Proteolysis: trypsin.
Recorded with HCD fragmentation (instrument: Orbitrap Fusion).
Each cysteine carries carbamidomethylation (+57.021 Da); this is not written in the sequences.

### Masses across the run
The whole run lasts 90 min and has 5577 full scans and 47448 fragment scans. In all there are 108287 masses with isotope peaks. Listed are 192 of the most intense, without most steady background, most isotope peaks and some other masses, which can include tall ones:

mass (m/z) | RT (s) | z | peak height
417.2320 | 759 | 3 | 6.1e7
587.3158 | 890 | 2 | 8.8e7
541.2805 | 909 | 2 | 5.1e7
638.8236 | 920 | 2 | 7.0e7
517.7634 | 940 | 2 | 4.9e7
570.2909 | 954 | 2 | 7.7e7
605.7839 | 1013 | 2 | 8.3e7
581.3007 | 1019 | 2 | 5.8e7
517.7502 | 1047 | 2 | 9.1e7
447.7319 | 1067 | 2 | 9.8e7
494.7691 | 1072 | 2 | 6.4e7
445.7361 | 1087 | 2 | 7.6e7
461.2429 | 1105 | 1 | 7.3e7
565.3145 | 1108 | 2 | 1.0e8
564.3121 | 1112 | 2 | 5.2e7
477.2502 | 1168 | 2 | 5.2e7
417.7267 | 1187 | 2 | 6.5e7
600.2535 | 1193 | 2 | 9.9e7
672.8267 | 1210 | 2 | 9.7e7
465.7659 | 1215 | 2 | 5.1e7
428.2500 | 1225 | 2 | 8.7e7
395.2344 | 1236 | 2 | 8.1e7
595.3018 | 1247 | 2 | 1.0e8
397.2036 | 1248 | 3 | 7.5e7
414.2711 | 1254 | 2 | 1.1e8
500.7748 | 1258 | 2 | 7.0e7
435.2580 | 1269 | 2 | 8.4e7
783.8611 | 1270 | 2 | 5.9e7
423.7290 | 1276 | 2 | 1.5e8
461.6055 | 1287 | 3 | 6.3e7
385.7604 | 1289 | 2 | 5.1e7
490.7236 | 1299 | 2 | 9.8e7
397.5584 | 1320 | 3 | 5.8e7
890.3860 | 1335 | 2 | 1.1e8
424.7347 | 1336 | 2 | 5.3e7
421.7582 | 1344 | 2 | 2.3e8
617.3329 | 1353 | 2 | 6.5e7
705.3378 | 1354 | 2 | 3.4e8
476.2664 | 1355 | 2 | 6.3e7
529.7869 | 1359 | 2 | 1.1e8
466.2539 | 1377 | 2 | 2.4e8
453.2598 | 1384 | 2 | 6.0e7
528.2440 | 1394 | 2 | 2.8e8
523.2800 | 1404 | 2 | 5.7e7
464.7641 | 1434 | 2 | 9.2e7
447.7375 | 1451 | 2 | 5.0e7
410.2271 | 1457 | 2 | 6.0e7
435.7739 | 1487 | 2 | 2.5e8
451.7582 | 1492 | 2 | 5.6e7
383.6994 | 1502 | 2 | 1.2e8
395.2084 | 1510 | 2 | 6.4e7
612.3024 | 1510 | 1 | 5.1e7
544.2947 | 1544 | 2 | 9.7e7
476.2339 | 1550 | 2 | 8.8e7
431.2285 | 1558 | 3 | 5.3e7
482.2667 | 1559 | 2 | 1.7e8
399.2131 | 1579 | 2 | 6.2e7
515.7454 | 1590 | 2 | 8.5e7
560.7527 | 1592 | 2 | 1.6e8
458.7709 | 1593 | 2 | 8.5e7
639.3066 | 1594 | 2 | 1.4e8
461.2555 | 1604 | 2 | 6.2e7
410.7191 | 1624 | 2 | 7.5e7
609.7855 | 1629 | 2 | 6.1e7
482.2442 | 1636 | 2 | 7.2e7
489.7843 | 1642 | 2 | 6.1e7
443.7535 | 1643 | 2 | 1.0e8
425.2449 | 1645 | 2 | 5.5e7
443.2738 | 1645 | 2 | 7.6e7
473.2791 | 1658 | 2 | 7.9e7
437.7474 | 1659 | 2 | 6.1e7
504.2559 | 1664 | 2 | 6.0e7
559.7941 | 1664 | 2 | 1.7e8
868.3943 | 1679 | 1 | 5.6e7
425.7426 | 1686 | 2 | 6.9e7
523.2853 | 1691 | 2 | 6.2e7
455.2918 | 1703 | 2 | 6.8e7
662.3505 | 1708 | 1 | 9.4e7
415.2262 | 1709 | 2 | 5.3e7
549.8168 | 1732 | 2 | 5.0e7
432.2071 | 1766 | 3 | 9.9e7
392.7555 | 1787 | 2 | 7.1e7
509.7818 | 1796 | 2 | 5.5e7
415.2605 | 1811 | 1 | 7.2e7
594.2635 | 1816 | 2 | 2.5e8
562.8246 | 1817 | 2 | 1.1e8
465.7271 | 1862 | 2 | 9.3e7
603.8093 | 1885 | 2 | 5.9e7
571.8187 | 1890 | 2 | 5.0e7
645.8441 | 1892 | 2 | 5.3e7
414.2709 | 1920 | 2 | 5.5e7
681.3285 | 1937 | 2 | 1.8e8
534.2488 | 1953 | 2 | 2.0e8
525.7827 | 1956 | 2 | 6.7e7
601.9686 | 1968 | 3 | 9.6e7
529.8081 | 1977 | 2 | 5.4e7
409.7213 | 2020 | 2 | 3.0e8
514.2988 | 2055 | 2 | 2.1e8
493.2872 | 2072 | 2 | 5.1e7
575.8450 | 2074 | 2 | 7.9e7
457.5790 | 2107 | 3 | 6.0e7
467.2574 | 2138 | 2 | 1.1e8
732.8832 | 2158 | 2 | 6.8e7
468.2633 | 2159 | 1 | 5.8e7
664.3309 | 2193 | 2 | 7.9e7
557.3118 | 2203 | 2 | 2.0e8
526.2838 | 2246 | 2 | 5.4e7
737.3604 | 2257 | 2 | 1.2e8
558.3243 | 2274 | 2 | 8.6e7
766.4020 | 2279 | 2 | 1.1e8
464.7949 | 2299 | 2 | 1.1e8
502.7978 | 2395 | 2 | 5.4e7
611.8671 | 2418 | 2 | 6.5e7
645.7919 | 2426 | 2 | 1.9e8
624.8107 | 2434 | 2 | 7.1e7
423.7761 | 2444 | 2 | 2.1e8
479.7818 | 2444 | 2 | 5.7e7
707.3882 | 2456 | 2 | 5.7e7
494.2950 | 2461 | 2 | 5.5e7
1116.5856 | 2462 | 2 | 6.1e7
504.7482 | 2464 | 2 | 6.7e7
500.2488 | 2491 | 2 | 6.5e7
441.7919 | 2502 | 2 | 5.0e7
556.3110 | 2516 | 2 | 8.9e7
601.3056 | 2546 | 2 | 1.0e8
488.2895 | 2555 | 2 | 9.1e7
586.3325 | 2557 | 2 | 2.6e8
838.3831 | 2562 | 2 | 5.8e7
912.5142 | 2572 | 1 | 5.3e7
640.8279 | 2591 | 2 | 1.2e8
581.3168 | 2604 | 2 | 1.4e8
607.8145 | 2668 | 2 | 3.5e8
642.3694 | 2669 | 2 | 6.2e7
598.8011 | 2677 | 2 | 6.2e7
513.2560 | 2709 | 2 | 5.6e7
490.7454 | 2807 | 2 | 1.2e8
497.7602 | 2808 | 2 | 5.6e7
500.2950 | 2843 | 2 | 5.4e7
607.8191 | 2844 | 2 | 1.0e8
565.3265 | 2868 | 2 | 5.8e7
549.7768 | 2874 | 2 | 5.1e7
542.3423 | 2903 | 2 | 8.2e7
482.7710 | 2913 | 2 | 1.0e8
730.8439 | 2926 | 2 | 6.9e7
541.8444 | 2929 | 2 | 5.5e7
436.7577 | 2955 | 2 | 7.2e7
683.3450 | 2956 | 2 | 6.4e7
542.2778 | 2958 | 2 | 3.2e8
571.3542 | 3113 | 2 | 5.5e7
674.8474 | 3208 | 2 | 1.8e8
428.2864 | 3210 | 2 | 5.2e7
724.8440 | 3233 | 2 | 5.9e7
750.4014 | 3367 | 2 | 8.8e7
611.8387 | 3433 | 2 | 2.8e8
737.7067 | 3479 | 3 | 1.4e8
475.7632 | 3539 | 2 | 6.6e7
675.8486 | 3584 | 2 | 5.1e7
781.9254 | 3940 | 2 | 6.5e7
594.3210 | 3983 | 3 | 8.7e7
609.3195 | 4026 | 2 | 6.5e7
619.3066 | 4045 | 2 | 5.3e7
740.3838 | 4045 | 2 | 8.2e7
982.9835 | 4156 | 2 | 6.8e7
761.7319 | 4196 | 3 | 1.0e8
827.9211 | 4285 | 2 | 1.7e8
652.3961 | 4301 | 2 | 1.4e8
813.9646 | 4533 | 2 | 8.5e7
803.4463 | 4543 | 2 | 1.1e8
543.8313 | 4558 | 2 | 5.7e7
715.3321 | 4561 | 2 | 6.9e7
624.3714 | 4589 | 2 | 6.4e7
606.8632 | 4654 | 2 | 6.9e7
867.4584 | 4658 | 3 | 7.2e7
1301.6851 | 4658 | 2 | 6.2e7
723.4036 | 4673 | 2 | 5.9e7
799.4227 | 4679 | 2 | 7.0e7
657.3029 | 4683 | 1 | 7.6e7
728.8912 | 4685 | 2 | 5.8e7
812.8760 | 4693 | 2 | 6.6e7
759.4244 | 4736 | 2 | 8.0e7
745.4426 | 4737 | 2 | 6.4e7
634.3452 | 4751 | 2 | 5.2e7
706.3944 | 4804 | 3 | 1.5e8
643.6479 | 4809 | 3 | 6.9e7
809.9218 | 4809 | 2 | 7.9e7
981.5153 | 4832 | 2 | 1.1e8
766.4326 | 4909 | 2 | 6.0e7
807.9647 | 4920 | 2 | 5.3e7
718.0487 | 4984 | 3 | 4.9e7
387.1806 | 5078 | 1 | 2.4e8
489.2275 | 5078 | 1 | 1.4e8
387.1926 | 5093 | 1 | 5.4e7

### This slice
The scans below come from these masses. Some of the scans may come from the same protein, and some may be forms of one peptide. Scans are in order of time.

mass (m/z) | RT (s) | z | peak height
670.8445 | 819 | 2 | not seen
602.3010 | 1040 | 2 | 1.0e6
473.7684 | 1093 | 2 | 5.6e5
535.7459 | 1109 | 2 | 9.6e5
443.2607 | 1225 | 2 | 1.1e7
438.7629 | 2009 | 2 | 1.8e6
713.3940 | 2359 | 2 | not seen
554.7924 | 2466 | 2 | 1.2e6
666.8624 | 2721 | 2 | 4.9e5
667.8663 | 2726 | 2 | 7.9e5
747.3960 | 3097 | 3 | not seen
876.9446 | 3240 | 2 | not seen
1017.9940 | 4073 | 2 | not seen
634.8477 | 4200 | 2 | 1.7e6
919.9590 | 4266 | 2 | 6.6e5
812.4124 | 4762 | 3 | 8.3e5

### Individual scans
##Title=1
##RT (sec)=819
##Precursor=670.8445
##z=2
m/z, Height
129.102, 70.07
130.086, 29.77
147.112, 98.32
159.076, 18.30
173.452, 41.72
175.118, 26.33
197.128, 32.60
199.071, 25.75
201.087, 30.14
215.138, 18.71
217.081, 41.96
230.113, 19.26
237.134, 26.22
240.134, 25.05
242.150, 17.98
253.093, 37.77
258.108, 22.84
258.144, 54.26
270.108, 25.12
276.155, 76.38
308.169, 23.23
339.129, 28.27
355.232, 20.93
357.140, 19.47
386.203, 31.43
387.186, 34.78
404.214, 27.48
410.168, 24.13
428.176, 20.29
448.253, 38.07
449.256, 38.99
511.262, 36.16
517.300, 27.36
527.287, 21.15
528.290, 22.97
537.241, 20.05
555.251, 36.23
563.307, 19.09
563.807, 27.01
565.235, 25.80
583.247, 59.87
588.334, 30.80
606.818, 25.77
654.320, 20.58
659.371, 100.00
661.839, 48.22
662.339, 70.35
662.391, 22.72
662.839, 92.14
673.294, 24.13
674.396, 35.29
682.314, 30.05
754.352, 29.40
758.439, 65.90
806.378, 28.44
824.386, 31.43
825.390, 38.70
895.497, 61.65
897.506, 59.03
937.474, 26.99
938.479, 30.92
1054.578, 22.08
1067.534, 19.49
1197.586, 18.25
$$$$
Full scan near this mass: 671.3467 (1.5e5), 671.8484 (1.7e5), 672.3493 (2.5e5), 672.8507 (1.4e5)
Interpreted peaks:
- 147.112: y1 +K
- 276.155: y2 +E
- 404.214: y3 +Q
- 517.300: y4 +L
- 588.334: y5 +A
- 659.371: y6 +A
- 758.439: y7 +V
- 895.497: y8 +H
- 448.253: y8^2
- 527.287: y10^2 +SA
- 217.081: b2 +ES
- 583.247: b6
- 682.314: b7 +V
- 824.386: b9 +AA
- 937.474: b10 +L
- 129.102: y1-18
- 130.086: y1-17
- 258.144: y2-18
- 386.203: y3-18
- 387.186: y3-17
- 199.071: b2-18
- 270.108: b3-18
- 357.140: b4-18
- 428.176: b5-18
- 565.235: b6-18
- 806.378: b9-18
- 555.251: a6
- 654.320: a7
- 661.839: p-18^2
- 159.076: SA internal
- 230.113: ASA internal
- 237.134: HV internal
- 242.150: LQ internal
- 258.108: QE internal
- 308.169: AHV internal
- 355.232: VAAL internal
- 662.339: p-18^2 13C
- 662.839: p-18^2 13C2
- 938.479: b10 13C
Potential peptides:
1. ESASAHVAALQEK (confidence 0.99)

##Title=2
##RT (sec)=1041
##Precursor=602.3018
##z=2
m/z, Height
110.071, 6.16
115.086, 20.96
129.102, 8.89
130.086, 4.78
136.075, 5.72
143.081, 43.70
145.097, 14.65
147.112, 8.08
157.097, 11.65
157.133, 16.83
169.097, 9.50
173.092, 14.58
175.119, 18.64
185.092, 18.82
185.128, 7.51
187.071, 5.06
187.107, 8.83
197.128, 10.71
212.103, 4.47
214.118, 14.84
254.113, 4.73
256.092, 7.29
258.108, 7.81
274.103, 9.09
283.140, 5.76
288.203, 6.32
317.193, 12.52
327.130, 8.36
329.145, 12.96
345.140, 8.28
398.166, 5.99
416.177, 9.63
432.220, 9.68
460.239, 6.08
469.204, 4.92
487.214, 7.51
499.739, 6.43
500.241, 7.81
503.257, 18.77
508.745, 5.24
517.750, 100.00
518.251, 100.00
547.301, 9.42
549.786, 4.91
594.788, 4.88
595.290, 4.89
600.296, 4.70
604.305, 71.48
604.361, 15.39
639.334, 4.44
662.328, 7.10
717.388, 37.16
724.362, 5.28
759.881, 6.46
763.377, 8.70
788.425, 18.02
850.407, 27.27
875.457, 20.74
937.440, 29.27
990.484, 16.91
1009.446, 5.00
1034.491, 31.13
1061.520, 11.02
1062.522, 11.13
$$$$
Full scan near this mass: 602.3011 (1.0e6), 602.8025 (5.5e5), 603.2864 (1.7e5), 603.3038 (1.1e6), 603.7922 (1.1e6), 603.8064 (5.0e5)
Interpreted peaks:
- 175.119: y1 +R
- 317.193: y3 +AA
- 432.220: y4 +D
- 604.305: y6 +AT
- 717.388: y7 +L
- 788.425: y8 +A
- 875.457: y9 +S
- 990.484: y10 +D
- 1061.520: y11 +A
- 143.081: b2 +AA
- 214.118: b3 +A
- 329.145: b4 +D
- 416.177: b5 +S
- 487.214: b6 +A
- 600.296: b7 +L
- 398.166: b5-18
- 469.204: b6-18
- 115.086: a2
- 256.092: ADS-18 internal
- 258.108: AAD internal
- 274.103: ADS internal
- 345.140: AADS internal
- 1062.522: y11 13C
Potential peptides:
1. AAADSALATDAAR (confidence 0.98)

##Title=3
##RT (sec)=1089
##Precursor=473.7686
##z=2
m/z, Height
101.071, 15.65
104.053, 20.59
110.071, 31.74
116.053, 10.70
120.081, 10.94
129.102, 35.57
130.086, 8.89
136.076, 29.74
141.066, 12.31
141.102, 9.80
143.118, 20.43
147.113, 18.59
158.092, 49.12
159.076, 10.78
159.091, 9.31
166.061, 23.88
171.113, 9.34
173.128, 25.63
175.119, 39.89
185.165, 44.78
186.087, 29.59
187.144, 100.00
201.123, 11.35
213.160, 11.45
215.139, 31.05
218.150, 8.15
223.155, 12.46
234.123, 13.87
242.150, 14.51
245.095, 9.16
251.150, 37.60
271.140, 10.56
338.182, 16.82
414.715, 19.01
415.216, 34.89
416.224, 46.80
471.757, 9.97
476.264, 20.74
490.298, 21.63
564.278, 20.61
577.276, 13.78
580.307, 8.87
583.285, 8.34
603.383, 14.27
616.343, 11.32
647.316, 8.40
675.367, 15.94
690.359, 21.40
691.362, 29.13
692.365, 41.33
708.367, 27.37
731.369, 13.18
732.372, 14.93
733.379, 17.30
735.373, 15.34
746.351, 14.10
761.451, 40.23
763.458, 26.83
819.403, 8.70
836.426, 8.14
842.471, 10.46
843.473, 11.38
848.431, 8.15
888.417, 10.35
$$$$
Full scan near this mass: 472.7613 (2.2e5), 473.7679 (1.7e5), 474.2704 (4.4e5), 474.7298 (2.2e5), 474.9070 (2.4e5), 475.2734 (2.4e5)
Interpreted peaks:
- 175.119: y1 +R
- 490.298: y4 +TLT
- 603.383: y5 +L
- 761.451: y7 +GT
- 186.087: b2 +NA
- 158.092: a2
Potential peptides:
1. NAGTLTLTR (confidence 0.90)

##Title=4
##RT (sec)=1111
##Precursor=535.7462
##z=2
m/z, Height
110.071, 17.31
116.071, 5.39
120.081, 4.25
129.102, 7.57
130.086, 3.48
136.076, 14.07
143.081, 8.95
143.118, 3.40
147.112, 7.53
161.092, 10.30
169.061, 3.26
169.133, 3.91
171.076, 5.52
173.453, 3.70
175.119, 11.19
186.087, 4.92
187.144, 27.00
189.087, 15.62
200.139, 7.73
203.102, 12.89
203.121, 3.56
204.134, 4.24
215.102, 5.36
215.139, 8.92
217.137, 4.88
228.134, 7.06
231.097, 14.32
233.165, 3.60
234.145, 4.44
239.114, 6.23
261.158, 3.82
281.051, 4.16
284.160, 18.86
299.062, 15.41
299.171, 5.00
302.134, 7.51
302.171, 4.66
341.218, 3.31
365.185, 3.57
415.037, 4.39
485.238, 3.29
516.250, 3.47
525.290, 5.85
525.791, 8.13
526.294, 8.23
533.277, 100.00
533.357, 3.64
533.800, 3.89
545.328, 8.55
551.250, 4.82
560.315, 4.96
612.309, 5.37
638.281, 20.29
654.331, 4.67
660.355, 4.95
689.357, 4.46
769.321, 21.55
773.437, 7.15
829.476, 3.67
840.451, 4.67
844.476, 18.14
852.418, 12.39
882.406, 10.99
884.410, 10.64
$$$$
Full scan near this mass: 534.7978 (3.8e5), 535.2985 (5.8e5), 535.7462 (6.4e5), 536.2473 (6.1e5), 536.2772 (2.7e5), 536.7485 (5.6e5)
Interpreted peaks:
- 147.112: y1 +K
- 234.145: y2 +S
- 365.185: y3 +M
- 551.250: y5 +GE
- 638.281: y6 +S
- 129.102: y1-18
- 130.086: y1-17
Potential peptides:
1. ATLM(+15.99)SGEMSK (confidence 0.90)

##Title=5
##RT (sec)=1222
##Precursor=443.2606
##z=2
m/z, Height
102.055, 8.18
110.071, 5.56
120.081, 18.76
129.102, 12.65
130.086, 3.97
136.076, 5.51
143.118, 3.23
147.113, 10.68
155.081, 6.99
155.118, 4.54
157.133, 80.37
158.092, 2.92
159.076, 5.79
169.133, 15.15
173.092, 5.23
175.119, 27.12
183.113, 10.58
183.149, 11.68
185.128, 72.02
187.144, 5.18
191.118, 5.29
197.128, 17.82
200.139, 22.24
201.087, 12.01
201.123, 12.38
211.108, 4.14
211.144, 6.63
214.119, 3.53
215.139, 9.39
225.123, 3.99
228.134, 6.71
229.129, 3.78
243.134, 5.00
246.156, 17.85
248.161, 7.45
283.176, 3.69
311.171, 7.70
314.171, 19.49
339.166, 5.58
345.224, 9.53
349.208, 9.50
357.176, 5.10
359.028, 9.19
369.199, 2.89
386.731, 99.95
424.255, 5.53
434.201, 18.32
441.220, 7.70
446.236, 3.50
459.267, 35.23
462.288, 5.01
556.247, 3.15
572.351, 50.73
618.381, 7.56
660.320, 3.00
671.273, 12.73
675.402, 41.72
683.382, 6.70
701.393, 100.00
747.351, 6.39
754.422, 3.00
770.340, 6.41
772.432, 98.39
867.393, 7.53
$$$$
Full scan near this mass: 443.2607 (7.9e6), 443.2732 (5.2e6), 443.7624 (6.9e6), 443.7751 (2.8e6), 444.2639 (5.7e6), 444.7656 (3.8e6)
Interpreted peaks:
- 175.119: y1 +R
- 246.156: y2 +A
- 345.224: y3 +V
- 459.267: y4 +N
- 572.351: y5 +L
- 701.393: y6 +E
- 772.432: y7 +A
- 185.128: b2 +IA
- 314.171: b3 +E
- 158.092: y1-17
- 229.129: y2-17
- 683.382: y6-18
- 754.422: y7-18
- 157.133: a2
- 173.092: AE-28 internal
- 200.139: LN-28 internal
- 201.087: AE internal
- 214.119: NV internal
- 215.139: EL-28 internal
- 225.123: EL-18 internal
- 228.134: LN internal
- 243.134: EL internal
- 339.166: ELN-18 internal
- 357.176: ELN internal
- 102.055: immonium E
Potential peptides:
1. IAELNVAR (confidence 0.99)
Likely also present: LPGGVITTK (2+), giving y1 147.113, b2 211.144, y2 248.161, y3 349.208, b5 424.255, y4 462.288, y6 618.381, y7 675.402

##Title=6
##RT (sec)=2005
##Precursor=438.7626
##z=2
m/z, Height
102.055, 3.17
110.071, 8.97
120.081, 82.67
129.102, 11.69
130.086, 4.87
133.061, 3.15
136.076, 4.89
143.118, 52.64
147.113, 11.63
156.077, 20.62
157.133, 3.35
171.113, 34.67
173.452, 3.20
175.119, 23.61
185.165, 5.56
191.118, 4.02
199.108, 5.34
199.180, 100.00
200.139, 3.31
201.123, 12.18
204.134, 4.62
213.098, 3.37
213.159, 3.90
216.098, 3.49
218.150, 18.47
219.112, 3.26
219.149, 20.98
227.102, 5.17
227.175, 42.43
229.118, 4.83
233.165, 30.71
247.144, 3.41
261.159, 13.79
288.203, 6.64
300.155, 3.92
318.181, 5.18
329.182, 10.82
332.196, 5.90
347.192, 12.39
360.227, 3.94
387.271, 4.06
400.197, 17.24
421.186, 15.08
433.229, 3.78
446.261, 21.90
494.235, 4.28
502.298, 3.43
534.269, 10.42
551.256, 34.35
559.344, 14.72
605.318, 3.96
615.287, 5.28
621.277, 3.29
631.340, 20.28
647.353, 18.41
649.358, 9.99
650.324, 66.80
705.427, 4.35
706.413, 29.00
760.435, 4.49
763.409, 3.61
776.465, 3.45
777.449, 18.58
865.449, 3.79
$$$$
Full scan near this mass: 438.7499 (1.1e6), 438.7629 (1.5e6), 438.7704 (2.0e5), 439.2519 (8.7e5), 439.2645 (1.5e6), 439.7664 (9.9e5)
Interpreted peaks:
- 147.113: y1 +K
- 218.150: y2 +A
- 347.192: y3 +E
- 446.261: y4 +V
- 559.344: y5 +L
- 706.413: y6 +F
- 777.449: y7 +A
- 171.113: b2 +VA
- 318.181: b3 +F
- 129.102: y1-18
- 130.086: y1-17
- 200.139: y2-18
- 201.123: y2-17
- 329.182: y3-18
- 143.118: a2
- 300.155: VEA internal
- 332.196: AFL internal
- 360.227: FLV internal
- 102.055: immonium E
- 120.081: immonium F
Potential peptides:
1. VAFLVEAK (confidence 0.99)
Likely also present: ILLIGCGK (2+), giving y2 204.134, b2 227.175, y4 421.186, y5 534.269, y6 647.353, y7 760.435

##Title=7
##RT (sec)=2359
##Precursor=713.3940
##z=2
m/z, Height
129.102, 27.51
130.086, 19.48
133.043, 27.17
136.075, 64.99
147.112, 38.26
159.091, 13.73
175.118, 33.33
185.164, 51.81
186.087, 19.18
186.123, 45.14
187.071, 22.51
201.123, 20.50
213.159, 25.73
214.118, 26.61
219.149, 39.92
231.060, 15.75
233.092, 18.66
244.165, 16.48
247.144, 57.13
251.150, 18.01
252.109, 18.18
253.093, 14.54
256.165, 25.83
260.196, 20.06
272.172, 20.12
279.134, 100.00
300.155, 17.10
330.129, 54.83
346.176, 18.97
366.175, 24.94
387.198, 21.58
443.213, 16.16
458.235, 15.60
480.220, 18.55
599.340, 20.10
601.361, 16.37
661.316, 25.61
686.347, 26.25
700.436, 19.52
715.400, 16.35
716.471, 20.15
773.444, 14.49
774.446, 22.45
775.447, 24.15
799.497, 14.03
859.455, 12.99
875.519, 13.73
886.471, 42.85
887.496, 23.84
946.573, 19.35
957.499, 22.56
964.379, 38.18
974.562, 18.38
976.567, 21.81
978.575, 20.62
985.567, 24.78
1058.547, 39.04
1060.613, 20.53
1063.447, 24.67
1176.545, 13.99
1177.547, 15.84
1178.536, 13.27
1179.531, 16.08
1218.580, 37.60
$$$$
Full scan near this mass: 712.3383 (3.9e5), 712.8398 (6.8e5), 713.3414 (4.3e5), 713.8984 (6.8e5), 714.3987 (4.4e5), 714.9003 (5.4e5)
Interpreted peaks:
- 147.112: y1 +K
- 260.196: y2 +L
- 601.361: y6
- 700.436: y7 +V
- 799.497: y8 +V
- 946.573: y9 +F
- 1060.613: y10 +N
- 599.340: y11^2 +H
- 366.175: b3 +IDH
- 480.220: b4 +N
- 129.102: y1-18
- 130.086: y1-17
- 201.123: a2
Potential peptides:
1. IDHNFVVVNAGLK (confidence 0.99)

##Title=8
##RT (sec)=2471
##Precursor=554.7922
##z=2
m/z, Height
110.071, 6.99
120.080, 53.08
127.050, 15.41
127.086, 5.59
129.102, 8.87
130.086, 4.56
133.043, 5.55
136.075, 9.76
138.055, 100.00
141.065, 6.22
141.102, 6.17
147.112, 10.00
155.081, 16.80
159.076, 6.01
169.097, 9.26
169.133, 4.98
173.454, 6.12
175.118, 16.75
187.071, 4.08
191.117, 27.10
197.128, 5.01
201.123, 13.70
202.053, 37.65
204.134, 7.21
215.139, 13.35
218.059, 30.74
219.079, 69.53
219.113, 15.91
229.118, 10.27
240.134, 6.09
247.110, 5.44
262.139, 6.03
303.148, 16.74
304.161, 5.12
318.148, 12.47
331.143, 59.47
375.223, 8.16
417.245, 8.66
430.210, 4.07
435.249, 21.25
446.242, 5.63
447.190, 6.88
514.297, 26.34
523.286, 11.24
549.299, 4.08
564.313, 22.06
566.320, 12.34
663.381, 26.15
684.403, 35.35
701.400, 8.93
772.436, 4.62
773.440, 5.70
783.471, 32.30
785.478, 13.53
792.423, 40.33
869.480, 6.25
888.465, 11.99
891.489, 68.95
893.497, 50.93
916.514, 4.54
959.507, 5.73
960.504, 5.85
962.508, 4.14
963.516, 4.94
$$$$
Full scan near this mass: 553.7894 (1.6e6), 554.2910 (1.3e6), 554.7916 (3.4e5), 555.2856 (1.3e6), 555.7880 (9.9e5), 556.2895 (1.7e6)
Interpreted peaks:
- 147.112: y1 +K
- 262.139: y2 +D
- 375.223: y3 +I
- 773.440: y7
- 888.465: y8 +D
- 959.507: y9 +A
- 219.113: b2 +FA
- 129.102: y1-18
- 130.086: y1-17
- 191.117: a2
- 120.080: immonium F
- 960.504: y9 13C
Potential peptides:
1. FADDALVIDK isolated at M+2 (confidence 0.85)

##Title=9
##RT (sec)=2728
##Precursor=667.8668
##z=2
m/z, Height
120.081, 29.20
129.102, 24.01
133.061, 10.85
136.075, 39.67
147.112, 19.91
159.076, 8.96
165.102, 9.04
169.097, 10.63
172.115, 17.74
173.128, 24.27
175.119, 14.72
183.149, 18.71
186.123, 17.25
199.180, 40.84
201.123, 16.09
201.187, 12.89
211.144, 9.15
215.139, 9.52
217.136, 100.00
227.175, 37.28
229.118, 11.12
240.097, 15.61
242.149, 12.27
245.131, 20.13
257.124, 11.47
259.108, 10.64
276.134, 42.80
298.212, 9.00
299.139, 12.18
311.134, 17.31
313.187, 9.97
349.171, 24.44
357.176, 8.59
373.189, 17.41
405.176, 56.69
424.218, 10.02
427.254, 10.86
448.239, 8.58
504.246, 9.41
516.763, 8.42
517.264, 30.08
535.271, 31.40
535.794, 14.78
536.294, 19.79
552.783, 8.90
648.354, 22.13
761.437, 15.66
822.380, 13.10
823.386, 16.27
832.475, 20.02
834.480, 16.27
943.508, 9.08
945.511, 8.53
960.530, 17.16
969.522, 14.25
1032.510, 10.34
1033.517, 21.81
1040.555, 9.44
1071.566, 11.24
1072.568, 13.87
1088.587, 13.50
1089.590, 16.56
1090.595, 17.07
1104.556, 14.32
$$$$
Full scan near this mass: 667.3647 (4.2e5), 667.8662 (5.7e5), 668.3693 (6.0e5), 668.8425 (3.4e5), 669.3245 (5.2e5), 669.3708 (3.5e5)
Interpreted peaks:
- 147.112: y1 +K
- 349.171: y3 +SD
- 448.239: y4 +V
- 535.271: y5 +S
- 648.354: y6 +L
- 761.437: y7 +L
- 832.475: y8 +A
- 960.530: y9 +Q
- 1088.587: y10 +Q
- 245.131: b2 +MI
- 373.189: b3 +Q
- 129.102: y1-18
- 517.264: y5-18
- 943.508: y9-17
- 535.794: y10-18^2
- 217.136: a2
- 298.212: ALL internal
- 313.187: QAL internal
- 536.294: y10-18^2 13C
- 1089.590: y10 13C
- 1090.595: y10 13C2
Potential peptides:
1. MIQQALLSVSDK isolated at M+2 (confidence 0.99)

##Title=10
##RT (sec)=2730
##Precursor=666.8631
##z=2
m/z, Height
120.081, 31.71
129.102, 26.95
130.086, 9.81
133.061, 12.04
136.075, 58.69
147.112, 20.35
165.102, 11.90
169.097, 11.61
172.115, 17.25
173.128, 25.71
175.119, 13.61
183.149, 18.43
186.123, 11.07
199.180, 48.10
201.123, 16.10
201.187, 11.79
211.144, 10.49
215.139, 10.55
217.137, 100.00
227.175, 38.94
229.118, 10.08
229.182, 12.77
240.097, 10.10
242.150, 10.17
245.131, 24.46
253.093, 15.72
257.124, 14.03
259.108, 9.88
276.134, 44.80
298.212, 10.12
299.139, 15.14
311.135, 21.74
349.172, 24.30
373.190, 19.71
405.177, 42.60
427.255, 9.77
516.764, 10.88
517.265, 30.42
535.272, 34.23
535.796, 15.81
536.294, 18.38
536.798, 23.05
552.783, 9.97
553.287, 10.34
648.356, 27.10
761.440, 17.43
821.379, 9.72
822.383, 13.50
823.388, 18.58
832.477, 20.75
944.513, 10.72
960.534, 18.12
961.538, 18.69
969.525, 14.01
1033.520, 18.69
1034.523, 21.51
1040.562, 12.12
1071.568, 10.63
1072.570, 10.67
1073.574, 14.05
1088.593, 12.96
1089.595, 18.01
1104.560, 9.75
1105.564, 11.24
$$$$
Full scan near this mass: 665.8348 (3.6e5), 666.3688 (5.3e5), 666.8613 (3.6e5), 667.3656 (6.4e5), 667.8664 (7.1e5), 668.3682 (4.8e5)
Interpreted peaks:
- 147.112: y1 +K
- 349.172: y3 +SD
- 535.272: y5 +SV
- 648.356: y6 +L
- 761.440: y7 +L
- 832.477: y8 +A
- 960.534: y9 +Q
- 1088.593: y10 +Q
- 245.131: b2 +MI
- 373.190: b3 +Q
- 129.102: y1-18
- 130.086: y1-17
- 517.265: y5-18
- 535.796: y10-18^2
- 217.137: a2
- 298.212: ALL internal
- 536.294: y10-18^2 13C
- 536.798: y10-18^2 13C2
- 961.538: y9 13C
Potential peptides:
1. MIQQALLSVSDK (confidence 0.99)

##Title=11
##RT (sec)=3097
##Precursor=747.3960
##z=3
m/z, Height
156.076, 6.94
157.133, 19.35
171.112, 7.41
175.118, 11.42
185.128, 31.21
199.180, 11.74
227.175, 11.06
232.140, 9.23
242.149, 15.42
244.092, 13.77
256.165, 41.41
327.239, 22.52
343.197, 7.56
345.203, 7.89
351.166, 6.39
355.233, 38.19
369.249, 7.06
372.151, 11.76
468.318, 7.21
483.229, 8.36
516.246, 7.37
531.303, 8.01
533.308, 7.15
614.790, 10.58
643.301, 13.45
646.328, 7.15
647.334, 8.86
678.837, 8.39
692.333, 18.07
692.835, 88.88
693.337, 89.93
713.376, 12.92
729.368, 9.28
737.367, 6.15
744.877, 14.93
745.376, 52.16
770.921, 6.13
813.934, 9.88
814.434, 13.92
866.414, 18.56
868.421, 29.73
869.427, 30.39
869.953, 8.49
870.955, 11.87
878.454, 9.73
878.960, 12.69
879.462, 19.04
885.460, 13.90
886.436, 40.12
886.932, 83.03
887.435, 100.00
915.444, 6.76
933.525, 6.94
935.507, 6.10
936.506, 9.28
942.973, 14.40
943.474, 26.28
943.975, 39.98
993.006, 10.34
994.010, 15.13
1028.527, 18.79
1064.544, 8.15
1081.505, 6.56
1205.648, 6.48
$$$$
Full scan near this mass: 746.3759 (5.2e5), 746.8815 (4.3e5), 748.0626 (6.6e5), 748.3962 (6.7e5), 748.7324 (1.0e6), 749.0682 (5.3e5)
Interpreted peaks:
- 175.118: y1 +R
- 744.877: y13^2
- 886.436: y16^2 +PEG
- 942.973: y17^2 +L
- 185.128: b2 +IA
- 256.165: b3 +A
- 355.233: b4 +V
- 468.318: b5 +L
- 157.133: a2
- 327.239: a4
- 745.376: y13^2 13C
- 886.932: y16^2 13C
- 887.435: y16^2 13C2
- 943.474: y17^2 13C
- 943.975: y17^2 13C2
Potential peptides:
1. IAAVLPEGDRVDNDTLANVTR isolated at M+1 (confidence 0.75)

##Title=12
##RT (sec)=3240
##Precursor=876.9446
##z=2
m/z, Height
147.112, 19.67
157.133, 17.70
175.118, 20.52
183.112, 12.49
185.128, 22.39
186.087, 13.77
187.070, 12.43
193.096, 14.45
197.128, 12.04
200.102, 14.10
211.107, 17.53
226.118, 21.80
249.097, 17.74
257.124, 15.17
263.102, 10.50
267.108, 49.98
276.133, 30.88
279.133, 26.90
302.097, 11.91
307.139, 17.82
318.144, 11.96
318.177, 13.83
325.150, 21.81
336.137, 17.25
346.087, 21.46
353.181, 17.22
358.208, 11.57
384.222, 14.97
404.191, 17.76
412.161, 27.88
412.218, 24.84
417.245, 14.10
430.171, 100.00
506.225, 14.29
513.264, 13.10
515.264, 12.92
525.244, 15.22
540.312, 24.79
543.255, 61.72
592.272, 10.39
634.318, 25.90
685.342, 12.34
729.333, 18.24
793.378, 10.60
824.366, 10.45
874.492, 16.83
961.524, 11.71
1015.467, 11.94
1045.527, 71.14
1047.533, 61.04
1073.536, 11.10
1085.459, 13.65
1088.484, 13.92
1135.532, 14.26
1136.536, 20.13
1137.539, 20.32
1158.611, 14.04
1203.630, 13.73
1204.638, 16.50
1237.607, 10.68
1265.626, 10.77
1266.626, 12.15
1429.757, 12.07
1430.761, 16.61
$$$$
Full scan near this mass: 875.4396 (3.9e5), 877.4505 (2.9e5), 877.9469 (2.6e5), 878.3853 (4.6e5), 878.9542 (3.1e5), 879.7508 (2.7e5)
Interpreted peaks:
- 147.112: y1 +K
- 318.177: y3 +NG
- 417.245: y4 +V
- 1430.761: y14
- 263.102: b2 +FD
Potential peptides:
1. FDGEVSVDGNTLVVNGK isolated at M+3 (confidence 0.35)

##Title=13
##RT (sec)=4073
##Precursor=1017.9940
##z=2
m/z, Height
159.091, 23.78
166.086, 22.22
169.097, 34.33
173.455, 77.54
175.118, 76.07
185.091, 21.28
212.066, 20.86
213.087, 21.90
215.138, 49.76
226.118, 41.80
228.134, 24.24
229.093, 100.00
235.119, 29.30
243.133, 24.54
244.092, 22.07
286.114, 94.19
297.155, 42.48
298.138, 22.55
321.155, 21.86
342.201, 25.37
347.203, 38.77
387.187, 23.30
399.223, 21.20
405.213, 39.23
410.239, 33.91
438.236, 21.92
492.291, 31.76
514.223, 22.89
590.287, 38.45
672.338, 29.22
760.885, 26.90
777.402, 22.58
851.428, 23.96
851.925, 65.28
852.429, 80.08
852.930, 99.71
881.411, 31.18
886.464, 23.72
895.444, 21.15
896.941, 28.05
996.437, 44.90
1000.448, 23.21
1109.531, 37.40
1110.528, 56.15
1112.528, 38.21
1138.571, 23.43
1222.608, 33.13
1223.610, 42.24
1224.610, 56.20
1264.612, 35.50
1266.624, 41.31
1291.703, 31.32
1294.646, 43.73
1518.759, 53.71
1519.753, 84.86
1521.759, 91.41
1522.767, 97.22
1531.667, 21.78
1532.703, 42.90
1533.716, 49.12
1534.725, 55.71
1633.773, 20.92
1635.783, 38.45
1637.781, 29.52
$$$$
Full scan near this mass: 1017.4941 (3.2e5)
Interpreted peaks:
- 175.118: y1 +R
- 347.203: y3 +TA
- 590.287: y6 +GAD
- 881.411: y8 +QY
- 996.437: y9 +D
- 1109.531: y10 +I
- 1222.608: y11 +L
- 1518.759: y14 +PQA
- 1633.773: y15 +D
- 229.093: b2 +NN
- 286.114: b3 +G
- 514.223: b5 +ID
- 212.066: b2-17
- 244.092: GAD internal
- 297.155: PQA internal
- 342.201: LID internal
- 410.239: PQAL internal
- 1110.528: y10 13C
- 1223.610: y11 13C
- 1224.610: y11 13C2
- 1519.753: y14 13C
Potential peptides:
1. NNGIDPQALIDQYGADTAR isolated at M+3 (confidence 0.99)

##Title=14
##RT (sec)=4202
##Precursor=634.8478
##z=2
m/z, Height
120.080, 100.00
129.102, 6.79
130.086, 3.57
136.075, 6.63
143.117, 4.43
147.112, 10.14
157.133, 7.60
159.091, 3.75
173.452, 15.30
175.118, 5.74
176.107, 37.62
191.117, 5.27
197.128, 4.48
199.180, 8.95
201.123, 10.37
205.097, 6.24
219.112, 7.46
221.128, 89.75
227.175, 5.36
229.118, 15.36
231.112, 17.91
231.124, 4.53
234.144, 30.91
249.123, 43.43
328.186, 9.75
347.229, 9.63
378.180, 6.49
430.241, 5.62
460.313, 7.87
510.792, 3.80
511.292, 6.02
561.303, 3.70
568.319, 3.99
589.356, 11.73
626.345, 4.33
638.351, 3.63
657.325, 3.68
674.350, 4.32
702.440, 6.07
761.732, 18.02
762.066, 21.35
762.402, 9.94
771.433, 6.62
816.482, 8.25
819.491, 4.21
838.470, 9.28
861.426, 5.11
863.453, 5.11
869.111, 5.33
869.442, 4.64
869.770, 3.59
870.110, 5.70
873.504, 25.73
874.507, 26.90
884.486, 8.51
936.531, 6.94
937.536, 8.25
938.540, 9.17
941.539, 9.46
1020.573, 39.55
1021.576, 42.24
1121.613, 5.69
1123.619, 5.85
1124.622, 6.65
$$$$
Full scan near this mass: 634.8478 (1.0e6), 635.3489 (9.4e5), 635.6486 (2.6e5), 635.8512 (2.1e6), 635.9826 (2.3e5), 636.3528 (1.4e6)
Interpreted peaks:
- 147.112: y1 +K
- 234.144: y2 +S
- 347.229: y3 +I
- 460.313: y4 +L
- 589.356: y5 +E
- 702.440: y6 +I
- 816.482: y7 +N
- 873.504: y8 +G
- 1020.573: y9 +F
- 510.792: y9^2
- 1121.613: y10 +T
- 249.123: b2 +FT
- 129.102: y1-18
- 130.086: y1-17
- 231.112: b2-18
- 378.180: b3-18
- 221.128: a2
- 199.180: LI-28 internal
- 201.123: IS internal
- 205.097: FG internal
- 227.175: LI internal
- 120.080: immonium F
- 874.507: y8 13C
- 1021.576: y9 13C
Potential peptides:
1. FTFGNIELISK (confidence 0.99)

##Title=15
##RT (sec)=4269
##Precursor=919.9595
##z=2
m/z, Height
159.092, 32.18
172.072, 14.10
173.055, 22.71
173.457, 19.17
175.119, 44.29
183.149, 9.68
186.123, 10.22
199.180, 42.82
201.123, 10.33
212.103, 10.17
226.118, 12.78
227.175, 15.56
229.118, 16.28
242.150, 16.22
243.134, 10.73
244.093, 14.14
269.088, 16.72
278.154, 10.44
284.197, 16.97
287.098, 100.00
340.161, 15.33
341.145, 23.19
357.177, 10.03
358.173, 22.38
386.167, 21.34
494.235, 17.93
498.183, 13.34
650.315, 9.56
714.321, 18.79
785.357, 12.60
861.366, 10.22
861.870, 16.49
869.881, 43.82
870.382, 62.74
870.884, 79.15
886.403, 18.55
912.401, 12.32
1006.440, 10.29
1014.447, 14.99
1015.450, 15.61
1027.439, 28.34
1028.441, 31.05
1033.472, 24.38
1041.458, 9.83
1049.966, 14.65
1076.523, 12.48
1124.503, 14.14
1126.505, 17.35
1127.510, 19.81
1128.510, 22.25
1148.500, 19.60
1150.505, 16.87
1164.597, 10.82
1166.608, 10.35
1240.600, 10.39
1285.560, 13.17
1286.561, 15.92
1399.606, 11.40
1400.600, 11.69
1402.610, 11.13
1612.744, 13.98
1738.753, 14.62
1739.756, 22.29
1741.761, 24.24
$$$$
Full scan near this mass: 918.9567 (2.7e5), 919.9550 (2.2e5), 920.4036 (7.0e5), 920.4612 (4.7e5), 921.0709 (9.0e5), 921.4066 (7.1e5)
Interpreted peaks:
- 278.154: y2 +MK
- 1027.439: y8
- 1126.505: y9 +V
- 227.175: b2 +II
- 284.197: b3 +G
- 199.180: a2
- 1028.441: y8 13C
- 1127.510: y9 13C
- 1128.510: y9 13C2
Potential peptides:
1. IIGADQLVYQDVEDMK isolated at M+2 (confidence 0.60)

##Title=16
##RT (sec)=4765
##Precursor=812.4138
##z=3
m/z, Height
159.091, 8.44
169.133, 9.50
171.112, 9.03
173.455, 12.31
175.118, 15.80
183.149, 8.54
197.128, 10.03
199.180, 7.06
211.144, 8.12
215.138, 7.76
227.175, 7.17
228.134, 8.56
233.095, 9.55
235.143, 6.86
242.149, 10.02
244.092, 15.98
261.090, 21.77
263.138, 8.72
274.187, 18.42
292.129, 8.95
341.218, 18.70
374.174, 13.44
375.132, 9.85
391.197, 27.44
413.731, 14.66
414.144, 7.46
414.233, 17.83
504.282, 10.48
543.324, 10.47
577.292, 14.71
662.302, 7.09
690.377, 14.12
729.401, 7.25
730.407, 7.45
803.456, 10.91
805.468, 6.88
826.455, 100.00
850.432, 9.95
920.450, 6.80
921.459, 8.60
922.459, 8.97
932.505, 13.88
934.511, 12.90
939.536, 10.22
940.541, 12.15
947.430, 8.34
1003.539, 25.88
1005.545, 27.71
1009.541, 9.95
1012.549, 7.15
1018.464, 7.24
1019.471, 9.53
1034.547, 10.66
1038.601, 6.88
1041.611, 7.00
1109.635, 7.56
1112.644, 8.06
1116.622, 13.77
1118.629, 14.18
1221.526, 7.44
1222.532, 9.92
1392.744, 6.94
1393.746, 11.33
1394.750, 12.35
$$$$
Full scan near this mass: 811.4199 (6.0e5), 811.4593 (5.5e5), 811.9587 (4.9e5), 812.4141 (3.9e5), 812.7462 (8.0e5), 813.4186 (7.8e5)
Interpreted peaks:
- 1009.541: y9
- 244.092: b2 +DQ
- 375.132: b3 +M
- 159.091: immonium W
Potential peptides:
1. DQMVGPWQVPVADVAVTTLDYK isolated at M+3 (confidence 0.25)
2. GAVLASEQALREACIELSDFVR isolated at M+1 (confidence 0.10)
The fragments do not clearly separate these candidates.

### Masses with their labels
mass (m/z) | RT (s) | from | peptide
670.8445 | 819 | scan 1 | ESASAHVAALQEK
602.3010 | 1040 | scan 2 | AAADSALATDAAR
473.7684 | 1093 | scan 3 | NAGTLTLTR
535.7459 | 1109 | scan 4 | ATLM(+15.99)SGEMSK
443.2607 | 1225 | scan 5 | IAELNVAR
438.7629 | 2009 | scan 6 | VAFLVEAK
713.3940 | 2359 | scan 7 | IDHNFVVVNAGLK
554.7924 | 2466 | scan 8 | FADDALVIDK isolated at M+2
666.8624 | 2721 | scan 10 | MIQQALLSVSDK
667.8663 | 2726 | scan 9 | MIQQALLSVSDK isolated at M+2
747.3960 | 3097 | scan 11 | IAAVLPEGDRVDNDTLANVTR isolated at M+1 (uncertain)
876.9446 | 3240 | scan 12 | FDGEVSVDGNTLVVNGK isolated at M+3 (only a guess)
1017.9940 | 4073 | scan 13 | NNGIDPQALIDQYGADTAR isolated at M+3
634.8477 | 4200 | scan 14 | FTFGNIELISK
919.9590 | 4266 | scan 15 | IIGADQLVYQDVEDMK isolated at M+2 (uncertain)
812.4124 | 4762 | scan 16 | DQMVGPWQVPVADVAVTTLDYK isolated at M+3 (only a guess)